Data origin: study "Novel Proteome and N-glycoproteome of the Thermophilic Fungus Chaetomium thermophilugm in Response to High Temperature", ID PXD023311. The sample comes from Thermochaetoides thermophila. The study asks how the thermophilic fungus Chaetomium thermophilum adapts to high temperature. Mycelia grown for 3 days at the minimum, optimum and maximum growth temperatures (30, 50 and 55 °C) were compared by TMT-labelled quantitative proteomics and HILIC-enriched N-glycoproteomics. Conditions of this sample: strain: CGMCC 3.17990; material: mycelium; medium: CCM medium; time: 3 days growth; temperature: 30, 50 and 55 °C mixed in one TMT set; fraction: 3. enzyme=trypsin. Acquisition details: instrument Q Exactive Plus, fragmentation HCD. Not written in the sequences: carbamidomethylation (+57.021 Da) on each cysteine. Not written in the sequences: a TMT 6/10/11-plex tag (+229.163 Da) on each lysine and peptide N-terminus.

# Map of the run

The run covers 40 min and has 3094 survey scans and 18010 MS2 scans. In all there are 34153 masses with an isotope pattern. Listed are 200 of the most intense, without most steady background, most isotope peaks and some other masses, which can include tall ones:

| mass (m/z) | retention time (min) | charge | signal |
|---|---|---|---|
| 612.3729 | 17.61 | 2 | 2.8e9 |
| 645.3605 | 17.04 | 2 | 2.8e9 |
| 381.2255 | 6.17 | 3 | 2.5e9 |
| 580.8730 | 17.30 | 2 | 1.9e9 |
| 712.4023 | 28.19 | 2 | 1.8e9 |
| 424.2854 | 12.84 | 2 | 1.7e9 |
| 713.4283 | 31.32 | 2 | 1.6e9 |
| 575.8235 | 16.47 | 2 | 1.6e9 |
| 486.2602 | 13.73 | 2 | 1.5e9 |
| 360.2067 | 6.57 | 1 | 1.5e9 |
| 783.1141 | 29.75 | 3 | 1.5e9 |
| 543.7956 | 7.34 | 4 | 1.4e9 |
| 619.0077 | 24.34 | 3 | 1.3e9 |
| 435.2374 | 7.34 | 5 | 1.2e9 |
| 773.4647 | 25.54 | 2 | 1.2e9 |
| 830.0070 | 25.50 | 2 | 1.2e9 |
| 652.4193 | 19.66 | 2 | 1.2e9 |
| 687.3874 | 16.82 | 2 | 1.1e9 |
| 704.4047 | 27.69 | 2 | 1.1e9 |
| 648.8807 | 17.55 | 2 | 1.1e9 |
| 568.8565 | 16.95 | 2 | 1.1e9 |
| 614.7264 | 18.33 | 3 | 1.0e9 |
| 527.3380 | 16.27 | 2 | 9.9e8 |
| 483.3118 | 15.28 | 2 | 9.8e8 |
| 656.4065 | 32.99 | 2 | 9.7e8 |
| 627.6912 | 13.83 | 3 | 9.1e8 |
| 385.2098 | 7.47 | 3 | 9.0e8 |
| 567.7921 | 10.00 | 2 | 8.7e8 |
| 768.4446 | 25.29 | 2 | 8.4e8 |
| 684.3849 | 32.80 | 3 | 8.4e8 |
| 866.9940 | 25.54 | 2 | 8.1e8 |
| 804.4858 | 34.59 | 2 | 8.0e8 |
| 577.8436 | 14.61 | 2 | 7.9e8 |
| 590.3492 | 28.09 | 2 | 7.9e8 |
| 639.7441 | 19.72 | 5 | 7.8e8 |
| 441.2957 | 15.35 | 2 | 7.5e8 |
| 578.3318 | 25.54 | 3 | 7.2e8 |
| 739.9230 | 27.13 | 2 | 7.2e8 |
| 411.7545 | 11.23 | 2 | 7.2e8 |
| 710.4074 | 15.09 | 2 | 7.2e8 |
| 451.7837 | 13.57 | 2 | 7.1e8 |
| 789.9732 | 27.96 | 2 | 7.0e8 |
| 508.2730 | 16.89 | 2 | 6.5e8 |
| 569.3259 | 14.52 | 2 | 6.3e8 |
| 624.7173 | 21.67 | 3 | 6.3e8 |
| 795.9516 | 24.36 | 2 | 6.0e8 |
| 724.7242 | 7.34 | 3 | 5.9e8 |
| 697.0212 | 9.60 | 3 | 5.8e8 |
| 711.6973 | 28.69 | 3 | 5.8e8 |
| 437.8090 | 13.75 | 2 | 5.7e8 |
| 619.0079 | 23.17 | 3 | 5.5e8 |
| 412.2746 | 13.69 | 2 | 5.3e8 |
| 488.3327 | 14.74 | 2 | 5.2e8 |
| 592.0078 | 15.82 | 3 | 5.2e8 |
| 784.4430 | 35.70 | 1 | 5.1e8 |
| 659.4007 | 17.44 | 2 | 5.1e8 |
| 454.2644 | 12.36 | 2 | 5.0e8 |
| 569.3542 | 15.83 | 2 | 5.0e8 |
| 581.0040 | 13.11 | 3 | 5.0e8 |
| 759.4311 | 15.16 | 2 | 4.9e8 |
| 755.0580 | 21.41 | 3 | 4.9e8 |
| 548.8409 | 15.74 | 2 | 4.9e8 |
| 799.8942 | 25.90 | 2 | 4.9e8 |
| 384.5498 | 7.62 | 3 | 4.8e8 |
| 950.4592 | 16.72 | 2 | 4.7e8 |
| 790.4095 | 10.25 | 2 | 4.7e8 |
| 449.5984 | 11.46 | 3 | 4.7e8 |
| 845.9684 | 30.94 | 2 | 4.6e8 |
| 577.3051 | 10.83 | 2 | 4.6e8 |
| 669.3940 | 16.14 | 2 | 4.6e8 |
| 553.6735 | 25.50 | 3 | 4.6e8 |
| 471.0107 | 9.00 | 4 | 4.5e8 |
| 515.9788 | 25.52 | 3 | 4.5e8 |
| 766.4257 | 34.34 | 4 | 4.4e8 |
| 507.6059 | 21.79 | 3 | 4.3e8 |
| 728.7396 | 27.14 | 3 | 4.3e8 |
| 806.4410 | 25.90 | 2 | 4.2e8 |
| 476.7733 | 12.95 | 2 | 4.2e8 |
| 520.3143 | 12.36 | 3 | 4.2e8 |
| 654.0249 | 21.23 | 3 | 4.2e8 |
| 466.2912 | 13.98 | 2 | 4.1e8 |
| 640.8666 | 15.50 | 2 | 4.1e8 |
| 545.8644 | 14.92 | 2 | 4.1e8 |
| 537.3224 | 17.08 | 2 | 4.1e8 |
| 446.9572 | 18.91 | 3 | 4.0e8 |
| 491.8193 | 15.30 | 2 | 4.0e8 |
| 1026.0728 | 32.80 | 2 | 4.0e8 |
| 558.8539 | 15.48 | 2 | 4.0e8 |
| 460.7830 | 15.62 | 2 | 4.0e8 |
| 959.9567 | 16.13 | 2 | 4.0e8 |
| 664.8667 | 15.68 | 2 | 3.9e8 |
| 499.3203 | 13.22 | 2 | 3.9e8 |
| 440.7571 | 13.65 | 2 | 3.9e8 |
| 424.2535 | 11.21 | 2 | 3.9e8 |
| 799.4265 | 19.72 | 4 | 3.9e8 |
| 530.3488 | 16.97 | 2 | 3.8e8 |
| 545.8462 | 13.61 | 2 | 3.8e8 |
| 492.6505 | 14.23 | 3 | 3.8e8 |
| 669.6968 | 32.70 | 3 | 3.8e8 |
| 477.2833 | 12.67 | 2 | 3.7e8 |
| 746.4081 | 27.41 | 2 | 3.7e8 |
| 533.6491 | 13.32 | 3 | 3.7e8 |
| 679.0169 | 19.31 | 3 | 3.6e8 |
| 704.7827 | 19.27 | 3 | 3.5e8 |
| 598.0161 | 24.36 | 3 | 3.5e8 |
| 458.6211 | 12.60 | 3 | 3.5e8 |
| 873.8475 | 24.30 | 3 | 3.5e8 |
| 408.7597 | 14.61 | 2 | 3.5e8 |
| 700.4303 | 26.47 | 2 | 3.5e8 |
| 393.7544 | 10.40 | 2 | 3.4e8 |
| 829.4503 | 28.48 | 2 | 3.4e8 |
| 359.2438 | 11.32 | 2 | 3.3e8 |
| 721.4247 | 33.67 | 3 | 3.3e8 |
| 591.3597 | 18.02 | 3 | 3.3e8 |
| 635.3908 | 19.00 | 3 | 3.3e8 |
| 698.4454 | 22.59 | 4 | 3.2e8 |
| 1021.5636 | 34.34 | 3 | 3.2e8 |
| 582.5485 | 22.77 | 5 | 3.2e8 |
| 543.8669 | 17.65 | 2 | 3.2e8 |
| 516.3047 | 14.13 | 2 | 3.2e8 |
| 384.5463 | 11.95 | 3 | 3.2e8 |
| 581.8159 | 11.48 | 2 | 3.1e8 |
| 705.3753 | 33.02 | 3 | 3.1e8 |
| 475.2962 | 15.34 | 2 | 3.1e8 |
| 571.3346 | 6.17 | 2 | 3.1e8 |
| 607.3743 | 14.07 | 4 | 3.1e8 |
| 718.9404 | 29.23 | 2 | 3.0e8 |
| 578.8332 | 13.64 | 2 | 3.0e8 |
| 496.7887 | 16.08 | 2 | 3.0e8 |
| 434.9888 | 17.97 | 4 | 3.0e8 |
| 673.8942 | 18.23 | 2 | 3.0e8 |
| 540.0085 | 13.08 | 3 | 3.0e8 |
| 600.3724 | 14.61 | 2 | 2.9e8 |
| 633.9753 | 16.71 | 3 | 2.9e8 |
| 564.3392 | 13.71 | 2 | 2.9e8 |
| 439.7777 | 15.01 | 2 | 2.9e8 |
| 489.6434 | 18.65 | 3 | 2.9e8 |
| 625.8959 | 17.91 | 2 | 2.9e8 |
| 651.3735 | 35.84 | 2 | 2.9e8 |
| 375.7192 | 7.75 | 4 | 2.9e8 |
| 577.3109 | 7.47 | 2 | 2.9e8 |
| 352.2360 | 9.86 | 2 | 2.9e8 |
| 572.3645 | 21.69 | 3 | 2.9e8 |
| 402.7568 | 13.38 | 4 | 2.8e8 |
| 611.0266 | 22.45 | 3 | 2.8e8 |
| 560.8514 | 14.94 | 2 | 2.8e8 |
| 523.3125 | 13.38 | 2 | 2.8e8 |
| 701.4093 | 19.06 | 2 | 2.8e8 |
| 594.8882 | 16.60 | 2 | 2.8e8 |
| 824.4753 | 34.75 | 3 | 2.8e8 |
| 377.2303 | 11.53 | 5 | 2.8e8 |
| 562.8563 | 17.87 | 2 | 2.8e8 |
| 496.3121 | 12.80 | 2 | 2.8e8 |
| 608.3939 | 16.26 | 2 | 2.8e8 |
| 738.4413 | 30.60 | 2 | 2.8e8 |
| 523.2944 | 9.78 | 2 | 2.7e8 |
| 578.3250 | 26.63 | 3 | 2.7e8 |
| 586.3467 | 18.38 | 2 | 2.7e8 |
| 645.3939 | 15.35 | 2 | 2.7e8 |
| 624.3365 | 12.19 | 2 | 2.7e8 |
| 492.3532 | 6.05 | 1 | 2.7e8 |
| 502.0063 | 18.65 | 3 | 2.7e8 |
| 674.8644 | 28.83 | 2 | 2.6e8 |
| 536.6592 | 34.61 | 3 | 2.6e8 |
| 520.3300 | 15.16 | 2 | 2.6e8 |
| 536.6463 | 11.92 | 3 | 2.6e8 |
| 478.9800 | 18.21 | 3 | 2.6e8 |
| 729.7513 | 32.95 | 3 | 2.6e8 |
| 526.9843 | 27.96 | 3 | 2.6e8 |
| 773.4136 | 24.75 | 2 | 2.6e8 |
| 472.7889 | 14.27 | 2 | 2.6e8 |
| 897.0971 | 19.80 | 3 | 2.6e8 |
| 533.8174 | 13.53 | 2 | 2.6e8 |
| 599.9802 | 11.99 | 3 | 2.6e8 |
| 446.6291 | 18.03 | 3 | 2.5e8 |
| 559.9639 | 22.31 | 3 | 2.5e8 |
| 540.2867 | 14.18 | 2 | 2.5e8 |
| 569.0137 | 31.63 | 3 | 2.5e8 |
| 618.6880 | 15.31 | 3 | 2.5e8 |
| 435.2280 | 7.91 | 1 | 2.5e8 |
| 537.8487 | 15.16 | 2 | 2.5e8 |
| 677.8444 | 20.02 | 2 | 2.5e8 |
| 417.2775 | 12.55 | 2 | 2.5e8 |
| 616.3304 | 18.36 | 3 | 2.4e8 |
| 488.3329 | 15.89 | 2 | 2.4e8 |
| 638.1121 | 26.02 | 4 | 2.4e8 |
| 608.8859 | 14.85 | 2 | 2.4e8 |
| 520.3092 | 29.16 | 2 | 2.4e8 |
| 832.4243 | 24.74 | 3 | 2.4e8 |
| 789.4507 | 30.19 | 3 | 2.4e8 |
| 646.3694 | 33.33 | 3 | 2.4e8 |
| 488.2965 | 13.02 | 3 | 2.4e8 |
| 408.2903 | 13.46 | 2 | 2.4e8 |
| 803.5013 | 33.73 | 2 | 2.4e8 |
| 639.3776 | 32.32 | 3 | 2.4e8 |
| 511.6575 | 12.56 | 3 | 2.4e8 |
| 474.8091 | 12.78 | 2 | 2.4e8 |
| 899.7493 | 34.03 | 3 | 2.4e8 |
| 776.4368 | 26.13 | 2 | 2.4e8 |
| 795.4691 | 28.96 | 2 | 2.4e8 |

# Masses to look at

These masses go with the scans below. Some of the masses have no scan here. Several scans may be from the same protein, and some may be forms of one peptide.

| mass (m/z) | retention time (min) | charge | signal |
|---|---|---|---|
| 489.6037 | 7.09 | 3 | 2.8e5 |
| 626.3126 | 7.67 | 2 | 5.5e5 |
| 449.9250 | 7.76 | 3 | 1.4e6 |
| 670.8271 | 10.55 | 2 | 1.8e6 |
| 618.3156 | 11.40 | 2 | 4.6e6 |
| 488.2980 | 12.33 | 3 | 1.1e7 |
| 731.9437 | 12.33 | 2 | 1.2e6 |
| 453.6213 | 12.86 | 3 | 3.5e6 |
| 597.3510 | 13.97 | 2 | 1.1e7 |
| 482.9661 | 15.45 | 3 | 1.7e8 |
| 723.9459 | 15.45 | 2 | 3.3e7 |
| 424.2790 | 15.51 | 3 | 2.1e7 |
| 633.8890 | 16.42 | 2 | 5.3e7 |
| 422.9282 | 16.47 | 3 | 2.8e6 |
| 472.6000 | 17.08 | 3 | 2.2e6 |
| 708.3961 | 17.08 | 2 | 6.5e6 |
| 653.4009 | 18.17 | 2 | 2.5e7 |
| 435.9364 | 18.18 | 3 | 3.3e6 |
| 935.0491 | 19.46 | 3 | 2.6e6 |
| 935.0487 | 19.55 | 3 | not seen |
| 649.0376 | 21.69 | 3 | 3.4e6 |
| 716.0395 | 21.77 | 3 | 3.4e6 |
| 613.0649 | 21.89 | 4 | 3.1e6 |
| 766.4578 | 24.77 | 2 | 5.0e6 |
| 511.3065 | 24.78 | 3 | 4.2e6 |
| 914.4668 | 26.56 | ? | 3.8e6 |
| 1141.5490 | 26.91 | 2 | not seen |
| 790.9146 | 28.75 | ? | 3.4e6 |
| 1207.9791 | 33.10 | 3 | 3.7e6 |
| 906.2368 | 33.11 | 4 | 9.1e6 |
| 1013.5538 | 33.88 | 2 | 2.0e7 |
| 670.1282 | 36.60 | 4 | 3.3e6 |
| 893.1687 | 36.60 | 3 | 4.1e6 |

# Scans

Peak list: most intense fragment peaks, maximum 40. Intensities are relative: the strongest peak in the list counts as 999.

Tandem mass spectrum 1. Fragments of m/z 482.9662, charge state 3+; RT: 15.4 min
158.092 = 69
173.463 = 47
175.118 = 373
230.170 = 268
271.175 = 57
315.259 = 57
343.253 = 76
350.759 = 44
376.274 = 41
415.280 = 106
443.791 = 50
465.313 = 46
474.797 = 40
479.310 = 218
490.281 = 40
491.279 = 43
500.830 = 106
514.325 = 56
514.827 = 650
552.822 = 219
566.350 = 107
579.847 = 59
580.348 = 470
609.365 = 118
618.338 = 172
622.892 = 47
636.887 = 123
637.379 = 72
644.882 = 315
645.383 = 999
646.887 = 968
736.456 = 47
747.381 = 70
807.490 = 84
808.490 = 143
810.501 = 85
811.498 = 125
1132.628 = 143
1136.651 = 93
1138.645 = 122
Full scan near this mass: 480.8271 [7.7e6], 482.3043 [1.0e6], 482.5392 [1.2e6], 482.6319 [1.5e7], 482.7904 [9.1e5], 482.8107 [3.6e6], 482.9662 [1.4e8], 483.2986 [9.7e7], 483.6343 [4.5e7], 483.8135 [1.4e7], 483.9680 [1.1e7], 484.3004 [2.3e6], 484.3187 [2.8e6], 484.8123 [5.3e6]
Likeliest peptide: IKEGAAMIR [99%]
Protein: pyridoxal 5'-phosphate synthase (glutamine hydrolyzing) (CTHT_0037170, G0S7V9, Chaetomium thermophilum)
Peak annotations:
ion	m/z
b6²⁺	514.827
b7²⁺	580.348
y1	175.118
intact tag	230.170
y8²⁺	552.822
b5²⁺	479.310
y6	618.338
b8²⁺	636.887
b3²⁺	415.280
b1	343.253
y7	747.381
y1-NH3	158.092
a1	315.259
y2-NH3	271.175
b4²⁺	443.791
b2²⁺	350.759
y4	490.281

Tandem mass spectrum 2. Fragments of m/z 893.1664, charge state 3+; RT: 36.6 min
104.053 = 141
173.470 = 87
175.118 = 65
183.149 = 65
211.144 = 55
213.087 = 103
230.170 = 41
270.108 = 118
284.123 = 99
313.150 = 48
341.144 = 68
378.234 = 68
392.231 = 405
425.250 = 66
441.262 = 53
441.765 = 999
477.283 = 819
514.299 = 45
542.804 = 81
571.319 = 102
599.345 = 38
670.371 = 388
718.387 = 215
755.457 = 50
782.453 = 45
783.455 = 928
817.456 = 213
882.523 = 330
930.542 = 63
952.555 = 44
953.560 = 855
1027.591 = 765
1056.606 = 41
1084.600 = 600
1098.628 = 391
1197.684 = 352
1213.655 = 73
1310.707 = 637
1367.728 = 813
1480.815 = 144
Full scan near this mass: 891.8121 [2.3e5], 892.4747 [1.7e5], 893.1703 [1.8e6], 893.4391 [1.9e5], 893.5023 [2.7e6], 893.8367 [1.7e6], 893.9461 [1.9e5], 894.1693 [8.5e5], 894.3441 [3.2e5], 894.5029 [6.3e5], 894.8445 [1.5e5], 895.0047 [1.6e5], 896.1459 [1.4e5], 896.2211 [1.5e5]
Likeliest peptide: PTGGAGIVAMLIGPDAPIVFEPGLR [99%]
Protein: Hydroxymethylglutaryl-CoA synthase (CTHT_0043740, G0S8X1, Chaetomium thermophilum)
Peak annotations:
ion	m/z
b7	783.455
b9	953.560
y13	1367.728
y9	1027.591
y12	1310.707
b10	1084.600
y10	1098.628
b6	670.371
b11	1197.684
b8	882.523
y6	718.387
y7	817.456
y14	1480.815
immonium M	104.053
int GPD	270.108
int PD	213.087
y5	571.319
int PDA	284.123
y11	1213.655
int GPDA	341.144
y4-NH3	425.250
y1	175.118
int PI-CO	183.149
y8	930.542
int PI	211.144
a7	755.457
y9²⁺	514.299
intact tag	230.170
a10	1056.606

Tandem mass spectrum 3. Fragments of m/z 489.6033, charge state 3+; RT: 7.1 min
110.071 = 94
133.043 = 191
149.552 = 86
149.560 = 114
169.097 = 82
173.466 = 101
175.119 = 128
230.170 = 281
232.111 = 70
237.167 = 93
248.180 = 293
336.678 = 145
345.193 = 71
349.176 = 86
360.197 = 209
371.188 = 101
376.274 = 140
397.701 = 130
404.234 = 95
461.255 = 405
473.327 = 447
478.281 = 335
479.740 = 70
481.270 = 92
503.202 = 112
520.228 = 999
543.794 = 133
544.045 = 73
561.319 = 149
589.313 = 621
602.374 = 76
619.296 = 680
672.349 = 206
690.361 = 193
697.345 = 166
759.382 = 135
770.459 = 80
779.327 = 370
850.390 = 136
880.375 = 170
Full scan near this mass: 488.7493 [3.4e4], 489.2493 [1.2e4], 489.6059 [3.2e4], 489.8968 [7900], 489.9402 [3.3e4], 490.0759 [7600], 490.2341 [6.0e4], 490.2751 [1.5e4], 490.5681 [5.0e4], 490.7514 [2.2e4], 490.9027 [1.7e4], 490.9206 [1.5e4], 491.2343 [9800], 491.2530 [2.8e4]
Likeliest peptide: NHSEPAEPK [99%]
Protein: Helicase-like protein (CTHT_0029420, G0S854, Chaetomium thermophilum)
Peak annotations:
ion	m/z
y2	473.327
intact tag	230.170
b4	697.345
y1	376.274
b5²⁺	397.701
immonium H	110.071
y2²⁺	237.167
b2	481.270
b4²⁺	349.176
y5	770.459
y3	602.374
Probably mixed in: SSGQTCVCANR [z=3] - y1 175.119, y3 360.197, b2 404.234, b3 461.255, y4 520.228, b4 589.313, y5 619.296, b5 690.361, y6 779.327, b6 850.390, y7 880.375

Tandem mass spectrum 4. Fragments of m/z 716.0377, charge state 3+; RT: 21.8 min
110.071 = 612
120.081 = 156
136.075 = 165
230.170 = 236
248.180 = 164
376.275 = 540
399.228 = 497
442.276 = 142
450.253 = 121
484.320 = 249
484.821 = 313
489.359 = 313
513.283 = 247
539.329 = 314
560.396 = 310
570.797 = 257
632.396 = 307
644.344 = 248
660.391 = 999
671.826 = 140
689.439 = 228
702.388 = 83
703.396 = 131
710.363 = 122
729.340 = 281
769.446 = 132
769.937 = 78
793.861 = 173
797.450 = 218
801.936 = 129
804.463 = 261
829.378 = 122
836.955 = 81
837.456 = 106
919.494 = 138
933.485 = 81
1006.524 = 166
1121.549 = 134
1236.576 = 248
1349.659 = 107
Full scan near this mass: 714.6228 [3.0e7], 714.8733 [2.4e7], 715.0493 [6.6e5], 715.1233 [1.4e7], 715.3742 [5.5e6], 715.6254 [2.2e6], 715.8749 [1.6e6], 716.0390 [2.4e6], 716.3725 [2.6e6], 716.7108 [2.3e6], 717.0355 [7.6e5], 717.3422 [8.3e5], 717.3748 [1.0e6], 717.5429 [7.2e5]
Likeliest peptide: YGPIHLDDSDDEAIK [99%]
Protein: Uncharacterized protein (CTHT_0055120, G0SBX3, Chaetomium thermophilum)
Peak annotations:
ion	m/z
b4	660.391
immonium H	110.071
y1	376.275
b5²⁺	399.228
y2	489.359
y3	560.396
a4	632.396
b11²⁺	729.340
y5	804.463
b8²⁺	570.797
y9	1236.576
b7²⁺	513.283
intact tag	230.170
y4	689.439
b5	797.450
b12²⁺	793.861
y7	1006.524
immonium Y	136.075
b10²⁺	671.826
y6	919.494
y8	1121.549
precursor-NH3³⁺	710.363
b13²⁺	829.378
b2	450.253
y10	1349.659

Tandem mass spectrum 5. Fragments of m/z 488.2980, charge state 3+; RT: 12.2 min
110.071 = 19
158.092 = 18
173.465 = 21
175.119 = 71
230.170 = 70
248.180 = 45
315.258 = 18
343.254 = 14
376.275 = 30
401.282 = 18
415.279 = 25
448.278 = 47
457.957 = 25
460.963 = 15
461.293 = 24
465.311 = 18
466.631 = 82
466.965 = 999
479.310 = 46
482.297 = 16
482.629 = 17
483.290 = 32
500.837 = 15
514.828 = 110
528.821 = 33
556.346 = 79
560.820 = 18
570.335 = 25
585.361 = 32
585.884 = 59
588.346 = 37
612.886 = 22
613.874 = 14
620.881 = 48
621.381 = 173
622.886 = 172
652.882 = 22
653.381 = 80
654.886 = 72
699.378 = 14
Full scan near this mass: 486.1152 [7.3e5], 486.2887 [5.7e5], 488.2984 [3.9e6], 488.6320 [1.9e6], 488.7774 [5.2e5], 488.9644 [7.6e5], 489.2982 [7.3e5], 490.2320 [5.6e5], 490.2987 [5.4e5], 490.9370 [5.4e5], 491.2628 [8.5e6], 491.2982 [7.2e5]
Against scan 1, this peptide measures about 16.00 Da heavier. Recurring here: that scan's b1, b3²⁺, b5²⁺, b6²⁺ and y1. Shifted by that mass, divided by the ion's charge: scan 1's b7²⁺ to 588.346, y8²⁺ to 560.820.
Likeliest peptide: IKEGAAM[Oxidation]IR [90%]
Protein: pyridoxal 5'-phosphate synthase (glutamine hydrolyzing) (CTHT_0037170, G0S7V9, Chaetomium thermophilum)
Peak annotations:
ion	m/z
precursor-CH4SO³⁺	466.965
b6²⁺	514.828
y1	175.119
intact tag	230.170
b5²⁺	479.310
b7²⁺	588.346
y8-CH4SO²⁺	528.821
b3²⁺	415.279
y6-CH4SO	570.335
a1	315.258
y8²⁺	560.820
y1-NH3	158.092
precursor-H2O³⁺ 13C	482.629
precursor-H2O³⁺	482.297
b1	343.254
y7-CH4SO	699.378

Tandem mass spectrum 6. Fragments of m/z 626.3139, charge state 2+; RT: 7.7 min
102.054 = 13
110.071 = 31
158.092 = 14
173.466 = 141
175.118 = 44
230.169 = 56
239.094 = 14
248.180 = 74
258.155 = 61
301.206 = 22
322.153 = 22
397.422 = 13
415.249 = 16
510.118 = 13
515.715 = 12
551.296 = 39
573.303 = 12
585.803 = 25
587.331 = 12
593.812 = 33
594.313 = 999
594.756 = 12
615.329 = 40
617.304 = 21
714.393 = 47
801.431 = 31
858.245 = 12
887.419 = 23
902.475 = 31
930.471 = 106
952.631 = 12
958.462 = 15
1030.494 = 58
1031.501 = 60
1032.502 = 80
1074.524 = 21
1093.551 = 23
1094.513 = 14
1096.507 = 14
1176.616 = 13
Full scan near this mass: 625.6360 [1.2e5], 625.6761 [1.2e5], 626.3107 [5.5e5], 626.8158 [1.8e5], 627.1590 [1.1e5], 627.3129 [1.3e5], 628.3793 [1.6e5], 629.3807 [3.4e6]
Likeliest peptide: ANAEVSEM[Oxidation]R [99%]
Protein: GRIP domain-containing protein (CTHT_0011310, G0S0U9, Chaetomium thermophilum)
Peak annotations:
ion	m/z
precursor-CH4SO²⁺	594.313
b7	930.471
y2-CH4SO	258.155
intact tag	230.169
b5	714.393
y1	175.118
b4	615.329
b6	801.431
a7	902.475
y8-CH4SO	887.419
y2	322.153
b1	301.206
precursor-H2O²⁺	617.304
b2	415.249
y1-NH3	158.092
immonium E	102.054
a4	587.331

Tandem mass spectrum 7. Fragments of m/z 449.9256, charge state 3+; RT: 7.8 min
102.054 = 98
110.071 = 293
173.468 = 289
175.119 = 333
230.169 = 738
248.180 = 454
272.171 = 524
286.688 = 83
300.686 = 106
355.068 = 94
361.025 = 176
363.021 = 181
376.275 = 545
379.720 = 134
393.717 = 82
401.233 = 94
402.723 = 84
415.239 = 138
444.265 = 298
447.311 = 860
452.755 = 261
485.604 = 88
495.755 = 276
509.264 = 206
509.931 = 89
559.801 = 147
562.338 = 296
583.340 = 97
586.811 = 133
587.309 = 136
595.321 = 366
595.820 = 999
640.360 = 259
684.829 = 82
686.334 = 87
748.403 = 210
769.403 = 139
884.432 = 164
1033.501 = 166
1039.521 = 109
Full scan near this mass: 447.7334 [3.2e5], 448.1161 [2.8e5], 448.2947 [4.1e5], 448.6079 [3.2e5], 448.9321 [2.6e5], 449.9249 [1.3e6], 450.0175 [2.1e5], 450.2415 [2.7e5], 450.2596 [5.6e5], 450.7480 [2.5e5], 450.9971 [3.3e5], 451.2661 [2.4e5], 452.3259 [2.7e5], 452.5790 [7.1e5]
Likeliest peptide: VDRGEDAK [99%]
Protein: Vacuolar sorting protein Vps3844 C-terminal domain-containing protein (CTHT_0074560, G0SI55, Chaetomium thermophilum)
Peak annotations:
ion	m/z
y2	447.311
intact tag	230.169
y1	376.275
b2	444.265
y3	562.338
y6²⁺	452.755
b4-NH3	640.360
y5	748.403
b6-NH3	884.432
b5-NH3	769.403
b3²⁺	300.686
immonium E	102.054
b3-NH3	583.340
b5²⁺	393.717

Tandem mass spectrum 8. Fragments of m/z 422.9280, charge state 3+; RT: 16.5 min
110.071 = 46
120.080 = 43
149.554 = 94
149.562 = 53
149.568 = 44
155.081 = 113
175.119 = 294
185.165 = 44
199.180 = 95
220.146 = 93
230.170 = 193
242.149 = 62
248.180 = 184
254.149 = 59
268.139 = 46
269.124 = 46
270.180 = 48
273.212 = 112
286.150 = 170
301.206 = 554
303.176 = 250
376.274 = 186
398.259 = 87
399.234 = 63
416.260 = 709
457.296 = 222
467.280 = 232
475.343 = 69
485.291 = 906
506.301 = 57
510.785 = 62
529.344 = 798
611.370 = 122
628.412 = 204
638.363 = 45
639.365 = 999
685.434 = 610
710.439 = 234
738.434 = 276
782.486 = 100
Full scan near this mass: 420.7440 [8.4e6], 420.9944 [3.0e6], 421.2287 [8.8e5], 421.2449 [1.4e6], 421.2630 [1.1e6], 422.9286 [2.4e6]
Likeliest peptide: APSPGVIIQR [99%]
Protein: Deacetylase-like protein (CTHT_0019820, G0S364, Chaetomium thermophilum)
Peak annotations:
ion	m/z
b5	639.365
b3	485.291
y4	529.344
y3	416.260
y6	685.434
b1	301.206
y1	175.119
b6	738.434
y2	303.176
a6	710.439
b3-H2O	467.280
a3	457.296
y5	628.412
intact tag	230.170
y2-NH3	286.150
a5	611.370
int PG	155.081
a1	273.212
y7	782.486
b2	398.259
y3-NH3	399.234
int IQ	242.149
int PGV	254.149
int GVI	270.180

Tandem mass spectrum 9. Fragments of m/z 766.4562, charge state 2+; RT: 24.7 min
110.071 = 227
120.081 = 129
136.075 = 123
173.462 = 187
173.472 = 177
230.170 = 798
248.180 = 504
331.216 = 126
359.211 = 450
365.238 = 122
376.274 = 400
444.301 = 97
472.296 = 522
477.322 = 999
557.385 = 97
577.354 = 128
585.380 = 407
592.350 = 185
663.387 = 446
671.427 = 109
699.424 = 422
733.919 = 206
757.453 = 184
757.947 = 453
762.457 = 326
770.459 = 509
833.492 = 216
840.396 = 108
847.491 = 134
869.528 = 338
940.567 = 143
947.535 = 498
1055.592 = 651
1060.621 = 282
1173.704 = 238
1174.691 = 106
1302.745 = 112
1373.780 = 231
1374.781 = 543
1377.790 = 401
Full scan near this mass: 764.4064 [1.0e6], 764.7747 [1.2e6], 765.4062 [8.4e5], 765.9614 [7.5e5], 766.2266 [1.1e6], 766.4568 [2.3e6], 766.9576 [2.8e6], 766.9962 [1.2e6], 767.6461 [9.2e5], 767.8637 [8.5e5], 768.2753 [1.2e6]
Likeliest peptide: ELLNAVADTK [99%]
Protein: Uncharacterized protein (CTHT_0013120, G0S1C6, Chaetomium thermophilum)
Peak annotations:
ion	m/z
y2	477.322
intact tag	230.170
b8	1055.592
b2	472.296
b5	770.459
y7	947.535
precursor-NH3²⁺	757.947
b1	359.211
y4	663.387
b4	699.424
b3	585.380
y1	376.274
b6	869.528
y5	762.457
y8	1060.621
y9	1173.704
y6	833.492
y3	592.350
precursor-H2O²⁺	757.453
b7	940.567
a1	331.216
a4	671.427
a2	444.301
a3	557.385

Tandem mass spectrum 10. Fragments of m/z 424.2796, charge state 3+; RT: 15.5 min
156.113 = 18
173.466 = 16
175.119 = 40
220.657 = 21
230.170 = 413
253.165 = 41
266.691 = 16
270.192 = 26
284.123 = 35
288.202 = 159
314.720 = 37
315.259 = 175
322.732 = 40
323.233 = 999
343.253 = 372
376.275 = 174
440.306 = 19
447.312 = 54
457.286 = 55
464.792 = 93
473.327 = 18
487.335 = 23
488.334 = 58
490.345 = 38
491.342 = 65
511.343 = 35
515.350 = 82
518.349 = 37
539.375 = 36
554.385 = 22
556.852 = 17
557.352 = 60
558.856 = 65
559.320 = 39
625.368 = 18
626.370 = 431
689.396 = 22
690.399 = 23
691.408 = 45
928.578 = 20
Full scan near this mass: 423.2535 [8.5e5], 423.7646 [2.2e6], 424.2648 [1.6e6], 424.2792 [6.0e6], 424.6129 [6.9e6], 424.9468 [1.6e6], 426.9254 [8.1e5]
Likeliest peptide: IPADIRK [99%]
Protein: pyridoxal 5'-phosphate synthase (glutamine hydrolyzing) (CTHT_0037170, G0S7V9, Chaetomium thermophilum)
Peak annotations:
ion	m/z
y3²⁺	323.233
b4	626.370
intact tag	230.170
b1	343.253
a1	315.259
y1	376.275
y6²⁺	464.792
y2-NH3	515.350
y3-NH3²⁺	314.720
b3	511.343
int PAD	284.123
int IR	270.192
y6	928.578
b2	440.306
y2²⁺	266.691

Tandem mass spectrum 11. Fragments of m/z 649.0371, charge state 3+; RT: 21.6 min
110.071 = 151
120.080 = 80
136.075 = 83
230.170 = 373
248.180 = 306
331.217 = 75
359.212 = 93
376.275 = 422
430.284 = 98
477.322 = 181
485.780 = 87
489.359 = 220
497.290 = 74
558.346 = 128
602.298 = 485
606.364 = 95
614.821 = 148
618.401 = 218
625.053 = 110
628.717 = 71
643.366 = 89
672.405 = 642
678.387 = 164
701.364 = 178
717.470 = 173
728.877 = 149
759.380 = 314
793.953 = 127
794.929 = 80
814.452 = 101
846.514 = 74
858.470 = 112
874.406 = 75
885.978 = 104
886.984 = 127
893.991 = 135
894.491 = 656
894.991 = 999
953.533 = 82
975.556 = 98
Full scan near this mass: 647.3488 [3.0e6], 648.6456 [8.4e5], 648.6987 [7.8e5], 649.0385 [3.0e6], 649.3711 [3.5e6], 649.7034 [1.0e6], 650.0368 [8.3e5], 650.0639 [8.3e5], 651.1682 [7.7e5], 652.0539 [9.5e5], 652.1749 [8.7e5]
Likeliest peptide: EQDVLREEVELK [99%]
Protein: GRIP domain-containing protein (CTHT_0011310, G0S0U9, Chaetomium thermophilum)
Peak annotations:
ion	m/z
y9²⁺	672.405
b3	602.298
y1	376.275
intact tag	230.170
y2	489.359
y3	618.401
b4	701.364
y4	717.470
b10²⁺	728.877
b8²⁺	614.821
y11²⁺	793.953
b5	814.452
y6	975.556
b1	359.212
precursor-NH3³⁺	643.366
b6²⁺	485.780
b6-NH3	953.533
a1	331.217
y5	846.514

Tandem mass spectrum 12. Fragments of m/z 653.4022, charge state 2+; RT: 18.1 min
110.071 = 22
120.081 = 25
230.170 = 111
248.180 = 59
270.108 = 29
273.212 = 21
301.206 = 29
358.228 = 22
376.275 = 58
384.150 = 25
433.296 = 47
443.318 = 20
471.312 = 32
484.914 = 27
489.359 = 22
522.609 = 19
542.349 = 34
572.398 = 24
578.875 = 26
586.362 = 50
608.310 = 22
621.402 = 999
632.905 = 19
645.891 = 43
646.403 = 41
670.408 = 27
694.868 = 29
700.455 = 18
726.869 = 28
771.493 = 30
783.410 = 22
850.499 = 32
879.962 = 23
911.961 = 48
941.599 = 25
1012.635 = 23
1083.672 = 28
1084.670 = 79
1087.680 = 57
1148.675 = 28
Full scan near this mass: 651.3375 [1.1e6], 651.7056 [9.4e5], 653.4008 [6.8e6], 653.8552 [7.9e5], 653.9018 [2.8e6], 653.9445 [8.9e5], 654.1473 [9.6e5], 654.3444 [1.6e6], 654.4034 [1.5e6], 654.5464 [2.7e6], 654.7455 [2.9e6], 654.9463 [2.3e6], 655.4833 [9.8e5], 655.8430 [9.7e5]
Likeliest peptide: AGLAQM[Oxidation]LK [90%]
Protein: pyridoxal 5'-phosphate synthase (glutamine hydrolyzing) (CTHT_0037170, G0S7V9, Chaetomium thermophilum)
Peak annotations:
ion	m/z
precursor-CH4SO²⁺	621.402
intact tag	230.170
y1	376.275
b4	542.349
b3	471.312
y5-CH4SO	771.493
b1	301.206
b5	670.408
y7-CH4SO	941.599
y3-CH4SO	572.398
b2	358.228
y2	489.359
a1	273.212
a3	443.318
y4-CH4SO	700.455

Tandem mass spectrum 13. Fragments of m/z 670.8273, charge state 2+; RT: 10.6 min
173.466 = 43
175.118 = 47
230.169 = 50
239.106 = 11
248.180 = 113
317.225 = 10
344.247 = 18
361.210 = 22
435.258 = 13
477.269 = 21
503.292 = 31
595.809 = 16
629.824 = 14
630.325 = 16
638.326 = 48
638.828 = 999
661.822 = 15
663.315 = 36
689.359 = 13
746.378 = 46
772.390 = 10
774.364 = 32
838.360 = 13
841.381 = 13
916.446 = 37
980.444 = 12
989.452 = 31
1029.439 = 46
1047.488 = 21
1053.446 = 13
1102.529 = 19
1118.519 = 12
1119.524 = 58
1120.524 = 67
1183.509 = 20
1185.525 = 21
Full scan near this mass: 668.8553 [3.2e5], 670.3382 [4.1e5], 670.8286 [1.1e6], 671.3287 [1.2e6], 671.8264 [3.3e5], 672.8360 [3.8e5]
Likeliest peptide: MGSM[Oxidation]GESQIR [90%]
Protein: Deacetylase-like protein (CTHT_0019820, G0S364, Chaetomium thermophilum)
Peak annotations:
ion	m/z
precursor-CH4SO²⁺	638.828
intact tag	230.169
y1	175.118
y9-CH4SO	916.446
b6-CH4SO	774.364
y4	503.292
b8-CH4SO	989.452
b1	361.210
a3	477.269
precursor-H2O²⁺	661.822
b6	838.360
y6	689.359
b8	1053.446
y9	980.444
y7-CH4SO	772.390

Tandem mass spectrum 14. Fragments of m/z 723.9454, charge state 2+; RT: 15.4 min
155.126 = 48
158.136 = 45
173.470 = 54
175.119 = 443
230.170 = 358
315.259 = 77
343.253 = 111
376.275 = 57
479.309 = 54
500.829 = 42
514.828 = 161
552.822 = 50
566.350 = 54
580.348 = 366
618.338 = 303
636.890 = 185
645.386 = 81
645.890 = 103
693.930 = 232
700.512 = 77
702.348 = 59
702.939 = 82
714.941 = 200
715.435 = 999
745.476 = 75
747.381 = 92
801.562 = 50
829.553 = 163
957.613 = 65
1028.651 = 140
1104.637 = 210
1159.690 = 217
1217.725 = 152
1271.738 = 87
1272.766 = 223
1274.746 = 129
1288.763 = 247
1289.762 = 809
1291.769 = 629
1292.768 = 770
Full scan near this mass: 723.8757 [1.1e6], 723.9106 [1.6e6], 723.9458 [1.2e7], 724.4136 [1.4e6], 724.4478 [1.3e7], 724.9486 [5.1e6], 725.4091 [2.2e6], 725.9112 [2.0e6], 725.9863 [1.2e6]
The same neutral mass as scan 1, at another charge and at about the same time. Shared peaks include scan 1's b5²⁺, b6²⁺, b7²⁺, b8²⁺, y1, y6, y7 and y8²⁺.
Likeliest peptide: IKEGAAMIR [99%]
Protein: pyridoxal 5'-phosphate synthase (glutamine hydrolyzing) (CTHT_0037170, G0S7V9, Chaetomium thermophilum)
Peak annotations:
ion	m/z
precursor-NH3²⁺	715.435
y1	175.119
b7²⁺	580.348
intact tag	230.170
y6	618.338
b8	1272.766
b7	1159.690
y8	1104.637
precursor-H2O²⁺	714.941
b8²⁺	636.890
b3	829.553
b6²⁺	514.828
b6	1028.651
b1	343.253
y7	747.381
a1	315.259
b2	700.512
b5	957.613
b5²⁺	479.309
y8²⁺	552.822
a3	801.562

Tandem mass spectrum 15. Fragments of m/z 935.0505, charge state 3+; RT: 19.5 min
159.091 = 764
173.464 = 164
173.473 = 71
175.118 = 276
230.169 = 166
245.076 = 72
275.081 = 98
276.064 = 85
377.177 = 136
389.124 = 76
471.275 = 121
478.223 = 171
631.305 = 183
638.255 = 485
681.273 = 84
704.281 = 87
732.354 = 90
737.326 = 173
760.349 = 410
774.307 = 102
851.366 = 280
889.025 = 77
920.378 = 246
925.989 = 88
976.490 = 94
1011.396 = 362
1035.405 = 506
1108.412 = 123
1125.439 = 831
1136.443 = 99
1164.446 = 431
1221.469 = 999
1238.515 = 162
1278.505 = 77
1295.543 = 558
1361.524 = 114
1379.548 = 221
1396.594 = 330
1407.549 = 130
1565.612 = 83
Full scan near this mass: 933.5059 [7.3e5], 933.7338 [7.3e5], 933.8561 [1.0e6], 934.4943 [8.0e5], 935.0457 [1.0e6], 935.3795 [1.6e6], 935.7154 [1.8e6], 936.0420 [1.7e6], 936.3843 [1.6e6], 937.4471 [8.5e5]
Likeliest peptide: GPSCECDEGWTGINCNVCTSDR [99%]
Protein: Uncharacterized protein (CTHT_0055120, G0SBX3, Chaetomium thermophilum)
Peak annotations:
ion	m/z
b9	1221.469
y9	1125.439
immonium W	159.091
y11	1295.543
b7	1035.405
y5	638.255
b8	1164.446
b5	760.349
y8	1011.396
y12	1396.594
y7	851.366
y1	175.118
b6	920.378
a10	1379.548
b4	631.305
y6	737.326
y4	478.223
intact tag	230.169
y10	1238.515
y3	377.177
b10	1407.549
y9-NH3	1108.412
b3	471.275
int NC	275.081
a5	732.354
int CD	276.064
b12	1565.612
int NCN	389.124
int DE	245.076

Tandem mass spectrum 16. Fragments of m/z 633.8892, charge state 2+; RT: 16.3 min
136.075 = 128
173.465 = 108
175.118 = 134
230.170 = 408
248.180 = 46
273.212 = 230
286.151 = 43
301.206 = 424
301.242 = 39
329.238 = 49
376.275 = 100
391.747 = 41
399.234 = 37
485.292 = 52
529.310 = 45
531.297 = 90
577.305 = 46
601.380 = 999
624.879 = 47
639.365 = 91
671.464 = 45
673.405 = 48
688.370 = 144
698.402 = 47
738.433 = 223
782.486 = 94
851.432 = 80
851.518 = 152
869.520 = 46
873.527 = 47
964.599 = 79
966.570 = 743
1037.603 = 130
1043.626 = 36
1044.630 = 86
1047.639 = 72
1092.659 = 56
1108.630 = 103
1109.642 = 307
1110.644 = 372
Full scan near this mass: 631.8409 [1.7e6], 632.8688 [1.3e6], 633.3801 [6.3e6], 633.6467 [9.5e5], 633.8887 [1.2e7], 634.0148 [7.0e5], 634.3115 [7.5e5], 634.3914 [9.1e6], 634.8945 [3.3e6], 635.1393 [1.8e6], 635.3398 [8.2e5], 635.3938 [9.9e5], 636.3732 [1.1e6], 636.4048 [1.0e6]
The same neutral mass as scan 8, in a different charge state and at about the same time. Recurring here: scan 8's b1, b3, b5, b6, y1 and y7.
Likeliest peptide: APSPGVIIQR [99%]
Protein: Deacetylase-like protein (CTHT_0019820, G0S364, Chaetomium thermophilum)
Peak annotations:
ion	m/z
y9	966.570
b1	301.206
intact tag	230.170
a1	273.212
b6	738.433
b7	851.518
y1	175.118
y7	782.486
b5	639.365
b8	964.599
b9	1092.659
b3	485.292
precursor-H2O²⁺	624.879
y8	869.520
y2-NH3	286.151
y7²⁺	391.747
y3-NH3	399.234

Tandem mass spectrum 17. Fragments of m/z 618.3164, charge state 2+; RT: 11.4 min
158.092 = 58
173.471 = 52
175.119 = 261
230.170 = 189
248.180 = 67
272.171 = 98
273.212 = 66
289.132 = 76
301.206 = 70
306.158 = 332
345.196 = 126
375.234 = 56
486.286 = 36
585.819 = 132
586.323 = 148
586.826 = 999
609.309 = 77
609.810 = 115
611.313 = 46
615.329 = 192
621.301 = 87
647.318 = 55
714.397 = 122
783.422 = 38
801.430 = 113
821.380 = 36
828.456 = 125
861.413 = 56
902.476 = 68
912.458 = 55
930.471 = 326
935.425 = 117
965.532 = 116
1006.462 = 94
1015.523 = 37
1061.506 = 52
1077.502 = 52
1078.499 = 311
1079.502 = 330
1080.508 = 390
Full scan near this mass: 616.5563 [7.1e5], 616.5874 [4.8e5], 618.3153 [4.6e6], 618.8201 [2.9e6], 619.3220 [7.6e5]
Compared with scan 6, this peptide measures about 15.99 Da lighter. Shared peaks include scan 6's b1, b4, b5, b6, b7 and y1. Shifted by that mass: scan 6's y2 to 306.158.
Likeliest peptide: ANAEVSEMR [99%]
Protein: GRIP domain-containing protein (CTHT_0011310, G0S0U9, Chaetomium thermophilum)
Peak annotations:
ion	m/z
y2	306.158
b7	930.471
y1	175.119
b4	615.329
intact tag	230.170
b5	714.397
y8	935.425
precursor-H2O²⁺ 13C	609.810
b6	801.430
y5	621.301
precursor-H2O²⁺	609.309
y2-NH3	289.132
b1	301.206
a7	902.476
a1	273.212
y1-NH3	158.092
b7-H2O	912.458
b8	1061.506
b6-H2O	783.422
b3	486.286
y7	821.380

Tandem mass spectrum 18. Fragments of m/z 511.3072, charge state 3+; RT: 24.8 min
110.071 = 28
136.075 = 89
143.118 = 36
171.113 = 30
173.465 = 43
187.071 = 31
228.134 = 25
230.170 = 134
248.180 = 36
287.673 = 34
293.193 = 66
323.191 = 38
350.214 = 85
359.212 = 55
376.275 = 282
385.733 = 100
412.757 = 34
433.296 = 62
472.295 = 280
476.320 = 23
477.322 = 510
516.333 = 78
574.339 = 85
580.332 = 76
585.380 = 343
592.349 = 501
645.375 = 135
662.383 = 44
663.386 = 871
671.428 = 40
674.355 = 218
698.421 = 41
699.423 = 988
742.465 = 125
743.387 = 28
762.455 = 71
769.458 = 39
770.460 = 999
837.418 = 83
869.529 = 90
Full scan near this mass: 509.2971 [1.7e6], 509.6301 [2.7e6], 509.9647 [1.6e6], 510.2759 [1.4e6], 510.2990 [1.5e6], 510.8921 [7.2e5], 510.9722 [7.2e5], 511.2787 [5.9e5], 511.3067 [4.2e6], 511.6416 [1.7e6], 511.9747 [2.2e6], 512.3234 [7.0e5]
The same neutral mass as scan 9, in a different charge state and at about the same time. Shared peaks include that scan's b4, b5, b6, y1, y2, y3, y4 and y5.
Likeliest peptide: ELLNAVADTK [99%]
Protein: Uncharacterized protein (CTHT_0013120, G0S1C6, Chaetomium thermophilum)
Peak annotations:
ion	m/z
b5	770.460
b4	699.423
y4	663.386
y2	477.322
y3	592.349
b3	585.380
y1	376.275
b2	472.295
y4-H2O	645.375
intact tag	230.170
a5	742.465
b6	869.529
y3-H2O	574.339
y5	762.455
b1	359.212
a4	671.428
y4-H2O²⁺	323.191
int AV-CO	143.118
y3-H2O²⁺	287.673
int AD	187.071
int AV	171.113
int LN	228.134

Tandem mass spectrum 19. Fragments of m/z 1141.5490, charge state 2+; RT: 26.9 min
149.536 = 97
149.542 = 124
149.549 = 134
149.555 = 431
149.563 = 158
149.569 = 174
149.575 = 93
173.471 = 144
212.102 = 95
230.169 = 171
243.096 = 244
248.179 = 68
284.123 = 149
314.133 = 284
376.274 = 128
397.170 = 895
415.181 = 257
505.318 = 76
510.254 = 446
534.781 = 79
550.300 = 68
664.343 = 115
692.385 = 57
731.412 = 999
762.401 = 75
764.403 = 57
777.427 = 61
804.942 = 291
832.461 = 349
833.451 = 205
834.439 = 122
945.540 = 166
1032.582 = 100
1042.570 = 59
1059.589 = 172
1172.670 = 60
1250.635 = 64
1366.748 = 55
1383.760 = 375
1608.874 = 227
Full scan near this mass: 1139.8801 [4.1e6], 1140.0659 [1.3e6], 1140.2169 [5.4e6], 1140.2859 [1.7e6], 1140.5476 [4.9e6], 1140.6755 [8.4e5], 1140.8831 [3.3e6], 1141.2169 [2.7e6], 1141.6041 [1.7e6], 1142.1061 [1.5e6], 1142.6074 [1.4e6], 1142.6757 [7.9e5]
Likeliest peptide: not identified

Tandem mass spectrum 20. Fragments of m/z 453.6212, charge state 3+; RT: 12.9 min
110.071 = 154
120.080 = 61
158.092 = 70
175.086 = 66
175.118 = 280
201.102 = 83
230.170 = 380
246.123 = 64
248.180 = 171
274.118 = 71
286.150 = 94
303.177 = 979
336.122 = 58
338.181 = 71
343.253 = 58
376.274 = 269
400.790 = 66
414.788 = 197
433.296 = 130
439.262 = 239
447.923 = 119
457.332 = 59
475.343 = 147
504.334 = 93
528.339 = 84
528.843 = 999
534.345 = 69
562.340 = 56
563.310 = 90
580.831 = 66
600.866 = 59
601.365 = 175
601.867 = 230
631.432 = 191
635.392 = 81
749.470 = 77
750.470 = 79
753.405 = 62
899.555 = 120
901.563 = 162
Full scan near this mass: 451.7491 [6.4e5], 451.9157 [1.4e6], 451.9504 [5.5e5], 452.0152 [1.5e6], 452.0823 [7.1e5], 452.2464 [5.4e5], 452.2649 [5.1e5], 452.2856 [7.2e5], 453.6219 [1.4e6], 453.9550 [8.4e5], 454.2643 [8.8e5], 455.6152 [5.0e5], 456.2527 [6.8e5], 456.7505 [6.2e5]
Likeliest peptide: LKGAIDQR [75%]
Protein: GRIP domain-containing protein (CTHT_0011310, G0S0U9, Chaetomium thermophilum), if the peptide is right
Peak annotations:
ion	m/z
b6²⁺	528.843
y2	303.177
intact tag	230.170
y1	175.118
b4²⁺	414.788
y2-NH3	286.150
y1-NH3	158.092
b1	343.253

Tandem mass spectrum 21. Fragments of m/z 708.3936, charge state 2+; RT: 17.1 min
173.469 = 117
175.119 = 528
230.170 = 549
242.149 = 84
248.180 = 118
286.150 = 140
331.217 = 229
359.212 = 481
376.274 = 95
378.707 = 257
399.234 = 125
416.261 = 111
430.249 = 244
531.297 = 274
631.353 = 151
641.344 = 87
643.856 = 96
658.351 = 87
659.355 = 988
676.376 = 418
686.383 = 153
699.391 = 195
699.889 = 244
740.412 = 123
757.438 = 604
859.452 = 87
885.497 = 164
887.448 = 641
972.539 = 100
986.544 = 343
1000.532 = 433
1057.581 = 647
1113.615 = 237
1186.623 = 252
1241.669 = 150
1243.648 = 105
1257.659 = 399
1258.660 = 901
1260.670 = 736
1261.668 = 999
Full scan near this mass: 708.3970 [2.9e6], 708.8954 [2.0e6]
Likeliest peptide: EATQPMILQR [99%]
Protein: Uncharacterized protein (CTHT_0017440, G0S2J4, Chaetomium thermophilum)
Peak annotations:
ion	m/z
b4	659.355
y9	1057.581
b6	887.448
y6	757.438
intact tag	230.170
y1	175.119
b1	359.212
b7	1000.532
y8	986.544
b3	531.297
b2	430.249
precursor-NH3²⁺	699.889
b8	1113.615
a1	331.217
precursor-H2O²⁺	699.391
y7	885.497
b9	1241.669
y2-NH3	286.150
y3-NH3	399.234
y6-NH3	740.412
y3	416.261
a7	972.539
b4-H2O	641.344
a6	859.452
int LQ	242.149

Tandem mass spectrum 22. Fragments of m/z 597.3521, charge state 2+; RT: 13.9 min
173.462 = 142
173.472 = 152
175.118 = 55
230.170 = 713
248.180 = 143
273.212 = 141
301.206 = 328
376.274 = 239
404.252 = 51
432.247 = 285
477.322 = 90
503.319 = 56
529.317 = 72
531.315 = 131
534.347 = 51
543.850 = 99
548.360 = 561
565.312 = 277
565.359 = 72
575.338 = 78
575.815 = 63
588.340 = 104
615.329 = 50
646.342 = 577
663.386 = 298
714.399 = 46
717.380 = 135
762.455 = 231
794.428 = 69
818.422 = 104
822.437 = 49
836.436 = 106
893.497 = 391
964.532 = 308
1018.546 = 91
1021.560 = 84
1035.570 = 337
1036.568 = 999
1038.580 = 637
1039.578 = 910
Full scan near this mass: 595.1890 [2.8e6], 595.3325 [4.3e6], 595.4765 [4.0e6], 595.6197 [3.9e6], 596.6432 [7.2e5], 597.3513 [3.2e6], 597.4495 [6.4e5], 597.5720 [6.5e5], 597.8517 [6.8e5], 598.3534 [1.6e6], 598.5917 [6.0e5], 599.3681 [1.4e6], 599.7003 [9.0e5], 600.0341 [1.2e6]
Likeliest peptide: AMVDATK [99%]
Protein: Uncharacterized protein (CTHT_0017440, G0S2J4, Chaetomium thermophilum)
Peak annotations:
ion	m/z
intact tag	230.170
b4	646.342
y3	548.360
y6	893.497
b1	301.206
y4	663.386
b2	432.247
y1	376.274
y5	762.455
a1	273.212
b5	717.380
b3	531.315
b6	818.422
precursor-H2O²⁺	588.340
y2	477.322
a3	503.319
a2	404.252

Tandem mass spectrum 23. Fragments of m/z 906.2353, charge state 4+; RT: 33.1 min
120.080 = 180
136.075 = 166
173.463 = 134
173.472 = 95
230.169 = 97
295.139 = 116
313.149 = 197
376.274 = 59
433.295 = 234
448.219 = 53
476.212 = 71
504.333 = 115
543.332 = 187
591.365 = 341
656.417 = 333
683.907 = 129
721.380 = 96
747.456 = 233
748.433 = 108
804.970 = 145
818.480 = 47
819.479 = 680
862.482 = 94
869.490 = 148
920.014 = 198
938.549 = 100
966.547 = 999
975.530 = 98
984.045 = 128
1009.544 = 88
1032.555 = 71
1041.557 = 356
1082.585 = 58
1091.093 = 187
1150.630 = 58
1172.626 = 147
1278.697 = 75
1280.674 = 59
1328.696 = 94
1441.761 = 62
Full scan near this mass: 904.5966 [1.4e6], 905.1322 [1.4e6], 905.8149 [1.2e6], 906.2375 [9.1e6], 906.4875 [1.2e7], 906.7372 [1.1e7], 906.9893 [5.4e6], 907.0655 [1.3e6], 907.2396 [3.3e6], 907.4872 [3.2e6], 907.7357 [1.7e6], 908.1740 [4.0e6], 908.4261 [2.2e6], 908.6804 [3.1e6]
Likeliest peptide: AIEIYFPSQYVDQTELEKFDGVSAGK [99%]
Protein: Hydroxymethylglutaryl-CoA synthase (CTHT_0043740, G0S8X1, Chaetomium thermophilum)
Peak annotations:
ion	m/z
b6	966.547
b5	819.479
y15²⁺	1041.557
y4	591.365
b4	656.417
y2	433.295
y6	747.456
y13²⁺	920.014
int PSQ	313.149
y16²⁺	1091.093
b3	543.332
immonium F	120.080
immonium Y	136.075
y12²⁺	869.490
y17²⁺	1172.626
y11²⁺	804.970
y9²⁺	683.907
y14²⁺	984.045
int PSQ-H2O	295.139
y3	504.333
y10²⁺	748.433
a6	938.549
y14-NH3²⁺	975.530
intact tag	230.169
y20²⁺	1328.696
y7	862.482
y8	1009.544
b9	1278.697
int PSQY	476.212
y15-H2O²⁺	1032.555
b10	1441.761
y1	376.274
b8	1150.630
y16-NH3²⁺	1082.585

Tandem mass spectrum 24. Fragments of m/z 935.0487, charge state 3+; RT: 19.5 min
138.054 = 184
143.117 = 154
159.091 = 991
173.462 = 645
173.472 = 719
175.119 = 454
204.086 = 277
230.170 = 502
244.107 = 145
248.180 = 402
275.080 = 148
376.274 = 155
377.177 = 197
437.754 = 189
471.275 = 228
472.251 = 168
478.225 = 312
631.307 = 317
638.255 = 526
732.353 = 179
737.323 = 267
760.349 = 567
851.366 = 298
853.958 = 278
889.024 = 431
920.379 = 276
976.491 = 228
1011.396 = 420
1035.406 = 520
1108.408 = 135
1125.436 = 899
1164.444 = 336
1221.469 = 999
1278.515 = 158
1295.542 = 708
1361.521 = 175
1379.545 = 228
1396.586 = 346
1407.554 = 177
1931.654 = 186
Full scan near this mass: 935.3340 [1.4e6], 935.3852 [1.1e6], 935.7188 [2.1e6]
The same precursor as scan 15 and at about the same time. The peaks in common include scan 15's y4, y5, y6, y7, y8, y9, y11 and y12.
Likeliest peptide: GPSCECDEGWTGINCNVCTSDR [99%]
Protein: Uncharacterized protein (CTHT_0055120, G0SBX3, Chaetomium thermophilum)
Peak annotations:
ion	m/z
b9	1221.469
immonium W	159.091
y9	1125.436
y11	1295.542
b5	760.349
y5	638.255
b7	1035.406
intact tag	230.170
y1	175.119
y8	1011.396
y12	1396.586
b8	1164.444
b4	631.307
y4	478.225
y7	851.366
b6	920.379
y6	737.323
b3	471.275
a10	1379.545
y3	377.177
a5	732.353
b10	1407.554
y11-NH3	1278.515
int NC	275.080
int GW	244.107
y9-NH3	1108.408

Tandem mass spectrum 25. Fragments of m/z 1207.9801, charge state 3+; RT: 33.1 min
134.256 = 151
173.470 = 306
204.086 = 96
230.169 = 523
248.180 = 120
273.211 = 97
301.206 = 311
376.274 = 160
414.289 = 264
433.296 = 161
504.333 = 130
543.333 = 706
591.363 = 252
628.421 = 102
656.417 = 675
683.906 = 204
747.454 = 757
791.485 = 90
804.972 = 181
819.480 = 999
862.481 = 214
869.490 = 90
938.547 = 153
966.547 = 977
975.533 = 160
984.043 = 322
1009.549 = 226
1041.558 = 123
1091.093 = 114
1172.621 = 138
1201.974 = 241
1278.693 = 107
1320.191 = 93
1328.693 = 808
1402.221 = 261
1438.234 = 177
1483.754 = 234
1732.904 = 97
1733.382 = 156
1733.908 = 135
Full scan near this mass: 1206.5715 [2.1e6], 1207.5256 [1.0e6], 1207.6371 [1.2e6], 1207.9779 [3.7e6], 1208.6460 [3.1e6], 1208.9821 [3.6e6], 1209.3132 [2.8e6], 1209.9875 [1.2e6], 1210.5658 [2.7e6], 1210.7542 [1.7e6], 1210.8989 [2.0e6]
The same neutral mass as scan 23, at another charge and at about the same time. Recurring here: that scan's y9²⁺, y11²⁺, y12²⁺, y14²⁺, y15²⁺, y16²⁺, y17²⁺ and y20²⁺.
Likeliest peptide: AIEIYFPSQYVDQTELEKFDGVSAGK [99%]
Protein: Hydroxymethylglutaryl-CoA synthase (CTHT_0043740, G0S8X1, Chaetomium thermophilum)
Peak annotations:
ion	m/z
b5	819.480
b6	966.547
y20²⁺	1328.693
y6	747.454
b3	543.333
b4	656.417
intact tag	230.169
y14²⁺	984.043
b1	301.206
b2	414.289
y21²⁺	1402.221
y4	591.363
precursor-H2O³⁺	1201.974
y22²⁺	1483.754
y8	1009.549
y7	862.481
y9²⁺	683.906
y11²⁺	804.972
b20²⁺	1438.234
y2	433.296
y14-NH3²⁺	975.533
y1	376.274
a6	938.547
y17²⁺	1172.621
y3	504.333
y15²⁺	1041.558
y16²⁺	1091.093
b9	1278.693
a4	628.421
a1	273.211
y20-NH3²⁺	1320.191
y12²⁺	869.490
a5	791.485

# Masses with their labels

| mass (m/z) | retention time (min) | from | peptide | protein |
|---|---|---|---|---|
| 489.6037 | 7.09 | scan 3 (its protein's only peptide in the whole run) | NHSEPAEPK | Helicase-like protein (G0S854) (rests on one peptide) |
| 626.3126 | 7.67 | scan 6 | ANAEVSEM[Oxidation]R | GRIP domain-containing protein (G0S0U9) |
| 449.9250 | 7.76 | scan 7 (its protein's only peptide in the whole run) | VDRGEDAK | Vacuolar sorting protein Vps3844 C-terminal domain-containing protein (G0SI55) (rests on one peptide) |
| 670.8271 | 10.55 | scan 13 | MGSM[Oxidation]GESQIR | Deacetylase-like protein (G0S364) |
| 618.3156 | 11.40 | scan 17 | ANAEVSEMR | GRIP domain-containing protein (G0S0U9) |
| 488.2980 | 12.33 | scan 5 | IKEGAAM[Oxidation]IR | pyridoxal 5'-phosphate synthase (glutamine hydrolyzing) (G0S7V9) |
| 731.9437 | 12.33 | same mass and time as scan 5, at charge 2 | IKEGAAM[Oxidation]IR | pyridoxal 5'-phosphate synthase (glutamine hydrolyzing) (G0S7V9) |
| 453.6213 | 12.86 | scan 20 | LKGAIDQR (uncertain) | GRIP domain-containing protein (G0S0U9), if the peptide is right |
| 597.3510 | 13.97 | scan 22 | AMVDATK | Uncharacterized protein (G0S2J4) |
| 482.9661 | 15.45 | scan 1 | IKEGAAMIR | pyridoxal 5'-phosphate synthase (glutamine hydrolyzing) (G0S7V9) |
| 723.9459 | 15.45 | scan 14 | IKEGAAMIR | pyridoxal 5'-phosphate synthase (glutamine hydrolyzing) (G0S7V9) |
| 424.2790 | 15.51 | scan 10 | IPADIRK | pyridoxal 5'-phosphate synthase (glutamine hydrolyzing) (G0S7V9) |
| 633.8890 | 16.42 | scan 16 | APSPGVIIQR | Deacetylase-like protein (G0S364) |
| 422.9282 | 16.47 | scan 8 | APSPGVIIQR | Deacetylase-like protein (G0S364) |
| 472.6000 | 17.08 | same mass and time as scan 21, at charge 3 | EATQPMILQR | Uncharacterized protein (G0S2J4) |
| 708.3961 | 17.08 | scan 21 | EATQPMILQR | Uncharacterized protein (G0S2J4) |
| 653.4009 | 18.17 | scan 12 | AGLAQM[Oxidation]LK | pyridoxal 5'-phosphate synthase (glutamine hydrolyzing) (G0S7V9) |
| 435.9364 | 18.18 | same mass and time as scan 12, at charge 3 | AGLAQM[Oxidation]LK | pyridoxal 5'-phosphate synthase (glutamine hydrolyzing) (G0S7V9) |
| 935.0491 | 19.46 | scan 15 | GPSCECDEGWTGINCNVCTSDR | Uncharacterized protein (G0SBX3) |
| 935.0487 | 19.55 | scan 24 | GPSCECDEGWTGINCNVCTSDR | Uncharacterized protein (G0SBX3) |
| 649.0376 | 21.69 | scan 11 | EQDVLREEVELK | GRIP domain-containing protein (G0S0U9) |
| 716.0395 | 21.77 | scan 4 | YGPIHLDDSDDEAIK | Uncharacterized protein (G0SBX3) |
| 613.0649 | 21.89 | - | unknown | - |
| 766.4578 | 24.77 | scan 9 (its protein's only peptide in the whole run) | ELLNAVADTK | Uncharacterized protein (G0S1C6) (rests on one peptide) |
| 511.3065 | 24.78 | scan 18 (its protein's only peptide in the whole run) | ELLNAVADTK | Uncharacterized protein (G0S1C6) (rests on one peptide) |
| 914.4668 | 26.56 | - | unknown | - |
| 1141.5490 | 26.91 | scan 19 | unknown | - |
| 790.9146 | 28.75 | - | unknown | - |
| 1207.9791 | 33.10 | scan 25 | AIEIYFPSQYVDQTELEKFDGVSAGK | Hydroxymethylglutaryl-CoA synthase (G0S8X1) |
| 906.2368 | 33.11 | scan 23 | AIEIYFPSQYVDQTELEKFDGVSAGK | Hydroxymethylglutaryl-CoA synthase (G0S8X1) |
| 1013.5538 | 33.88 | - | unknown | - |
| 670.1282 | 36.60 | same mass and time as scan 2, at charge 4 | PTGGAGIVAMLIGPDAPIVFEPGLR | Hydroxymethylglutaryl-CoA synthase (G0S8X1) |
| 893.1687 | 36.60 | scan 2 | PTGGAGIVAMLIGPDAPIVFEPGLR | Hydroxymethylglutaryl-CoA synthase (G0S8X1) |

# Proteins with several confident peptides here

- Scans 1, 5, 10, 12 and 14: 3 peptides of pyridoxal 5'-phosphate synthase (glutamine hydrolyzing) (CTHT_0037170, G0S7V9, Chaetomium thermophilum). These scans cover residues 21-28, 58-64 and 149-157 of its 312 residues.
- Scans 2, 23 and 25: 2 peptides of Hydroxymethylglutaryl-CoA synthase (CTHT_0043740, G0S8X1, Chaetomium thermophilum). These scans cover residues 12-37 and 184-208 of its 483 residues.
- Scans 4, 15 and 24: 2 peptides of Uncharacterized protein (CTHT_0055120, G0SBX3, Chaetomium thermophilum). These scans cover residues 104-125 and 345-359 of its 1077 residues.
- Scans 6, 11 and 17: 2 peptides of GRIP domain-containing protein (CTHT_0011310, G0S0U9, Chaetomium thermophilum). These scans cover residues 821-832 and 980-988 of its 1110 residues. Scan 20 may belong here too.
- Scans 8, 13 and 16: 2 peptides of Deacetylase-like protein (CTHT_0019820, G0S364, Chaetomium thermophilum). These scans cover residues 31-40 and 112-121 of its 254 residues.
- Scans 21 and 22: 2 peptides of Uncharacterized protein (CTHT_0017440, G0S2J4, Chaetomium thermophilum). These scans cover residues 215-224 and 241-247 of its 365 residues.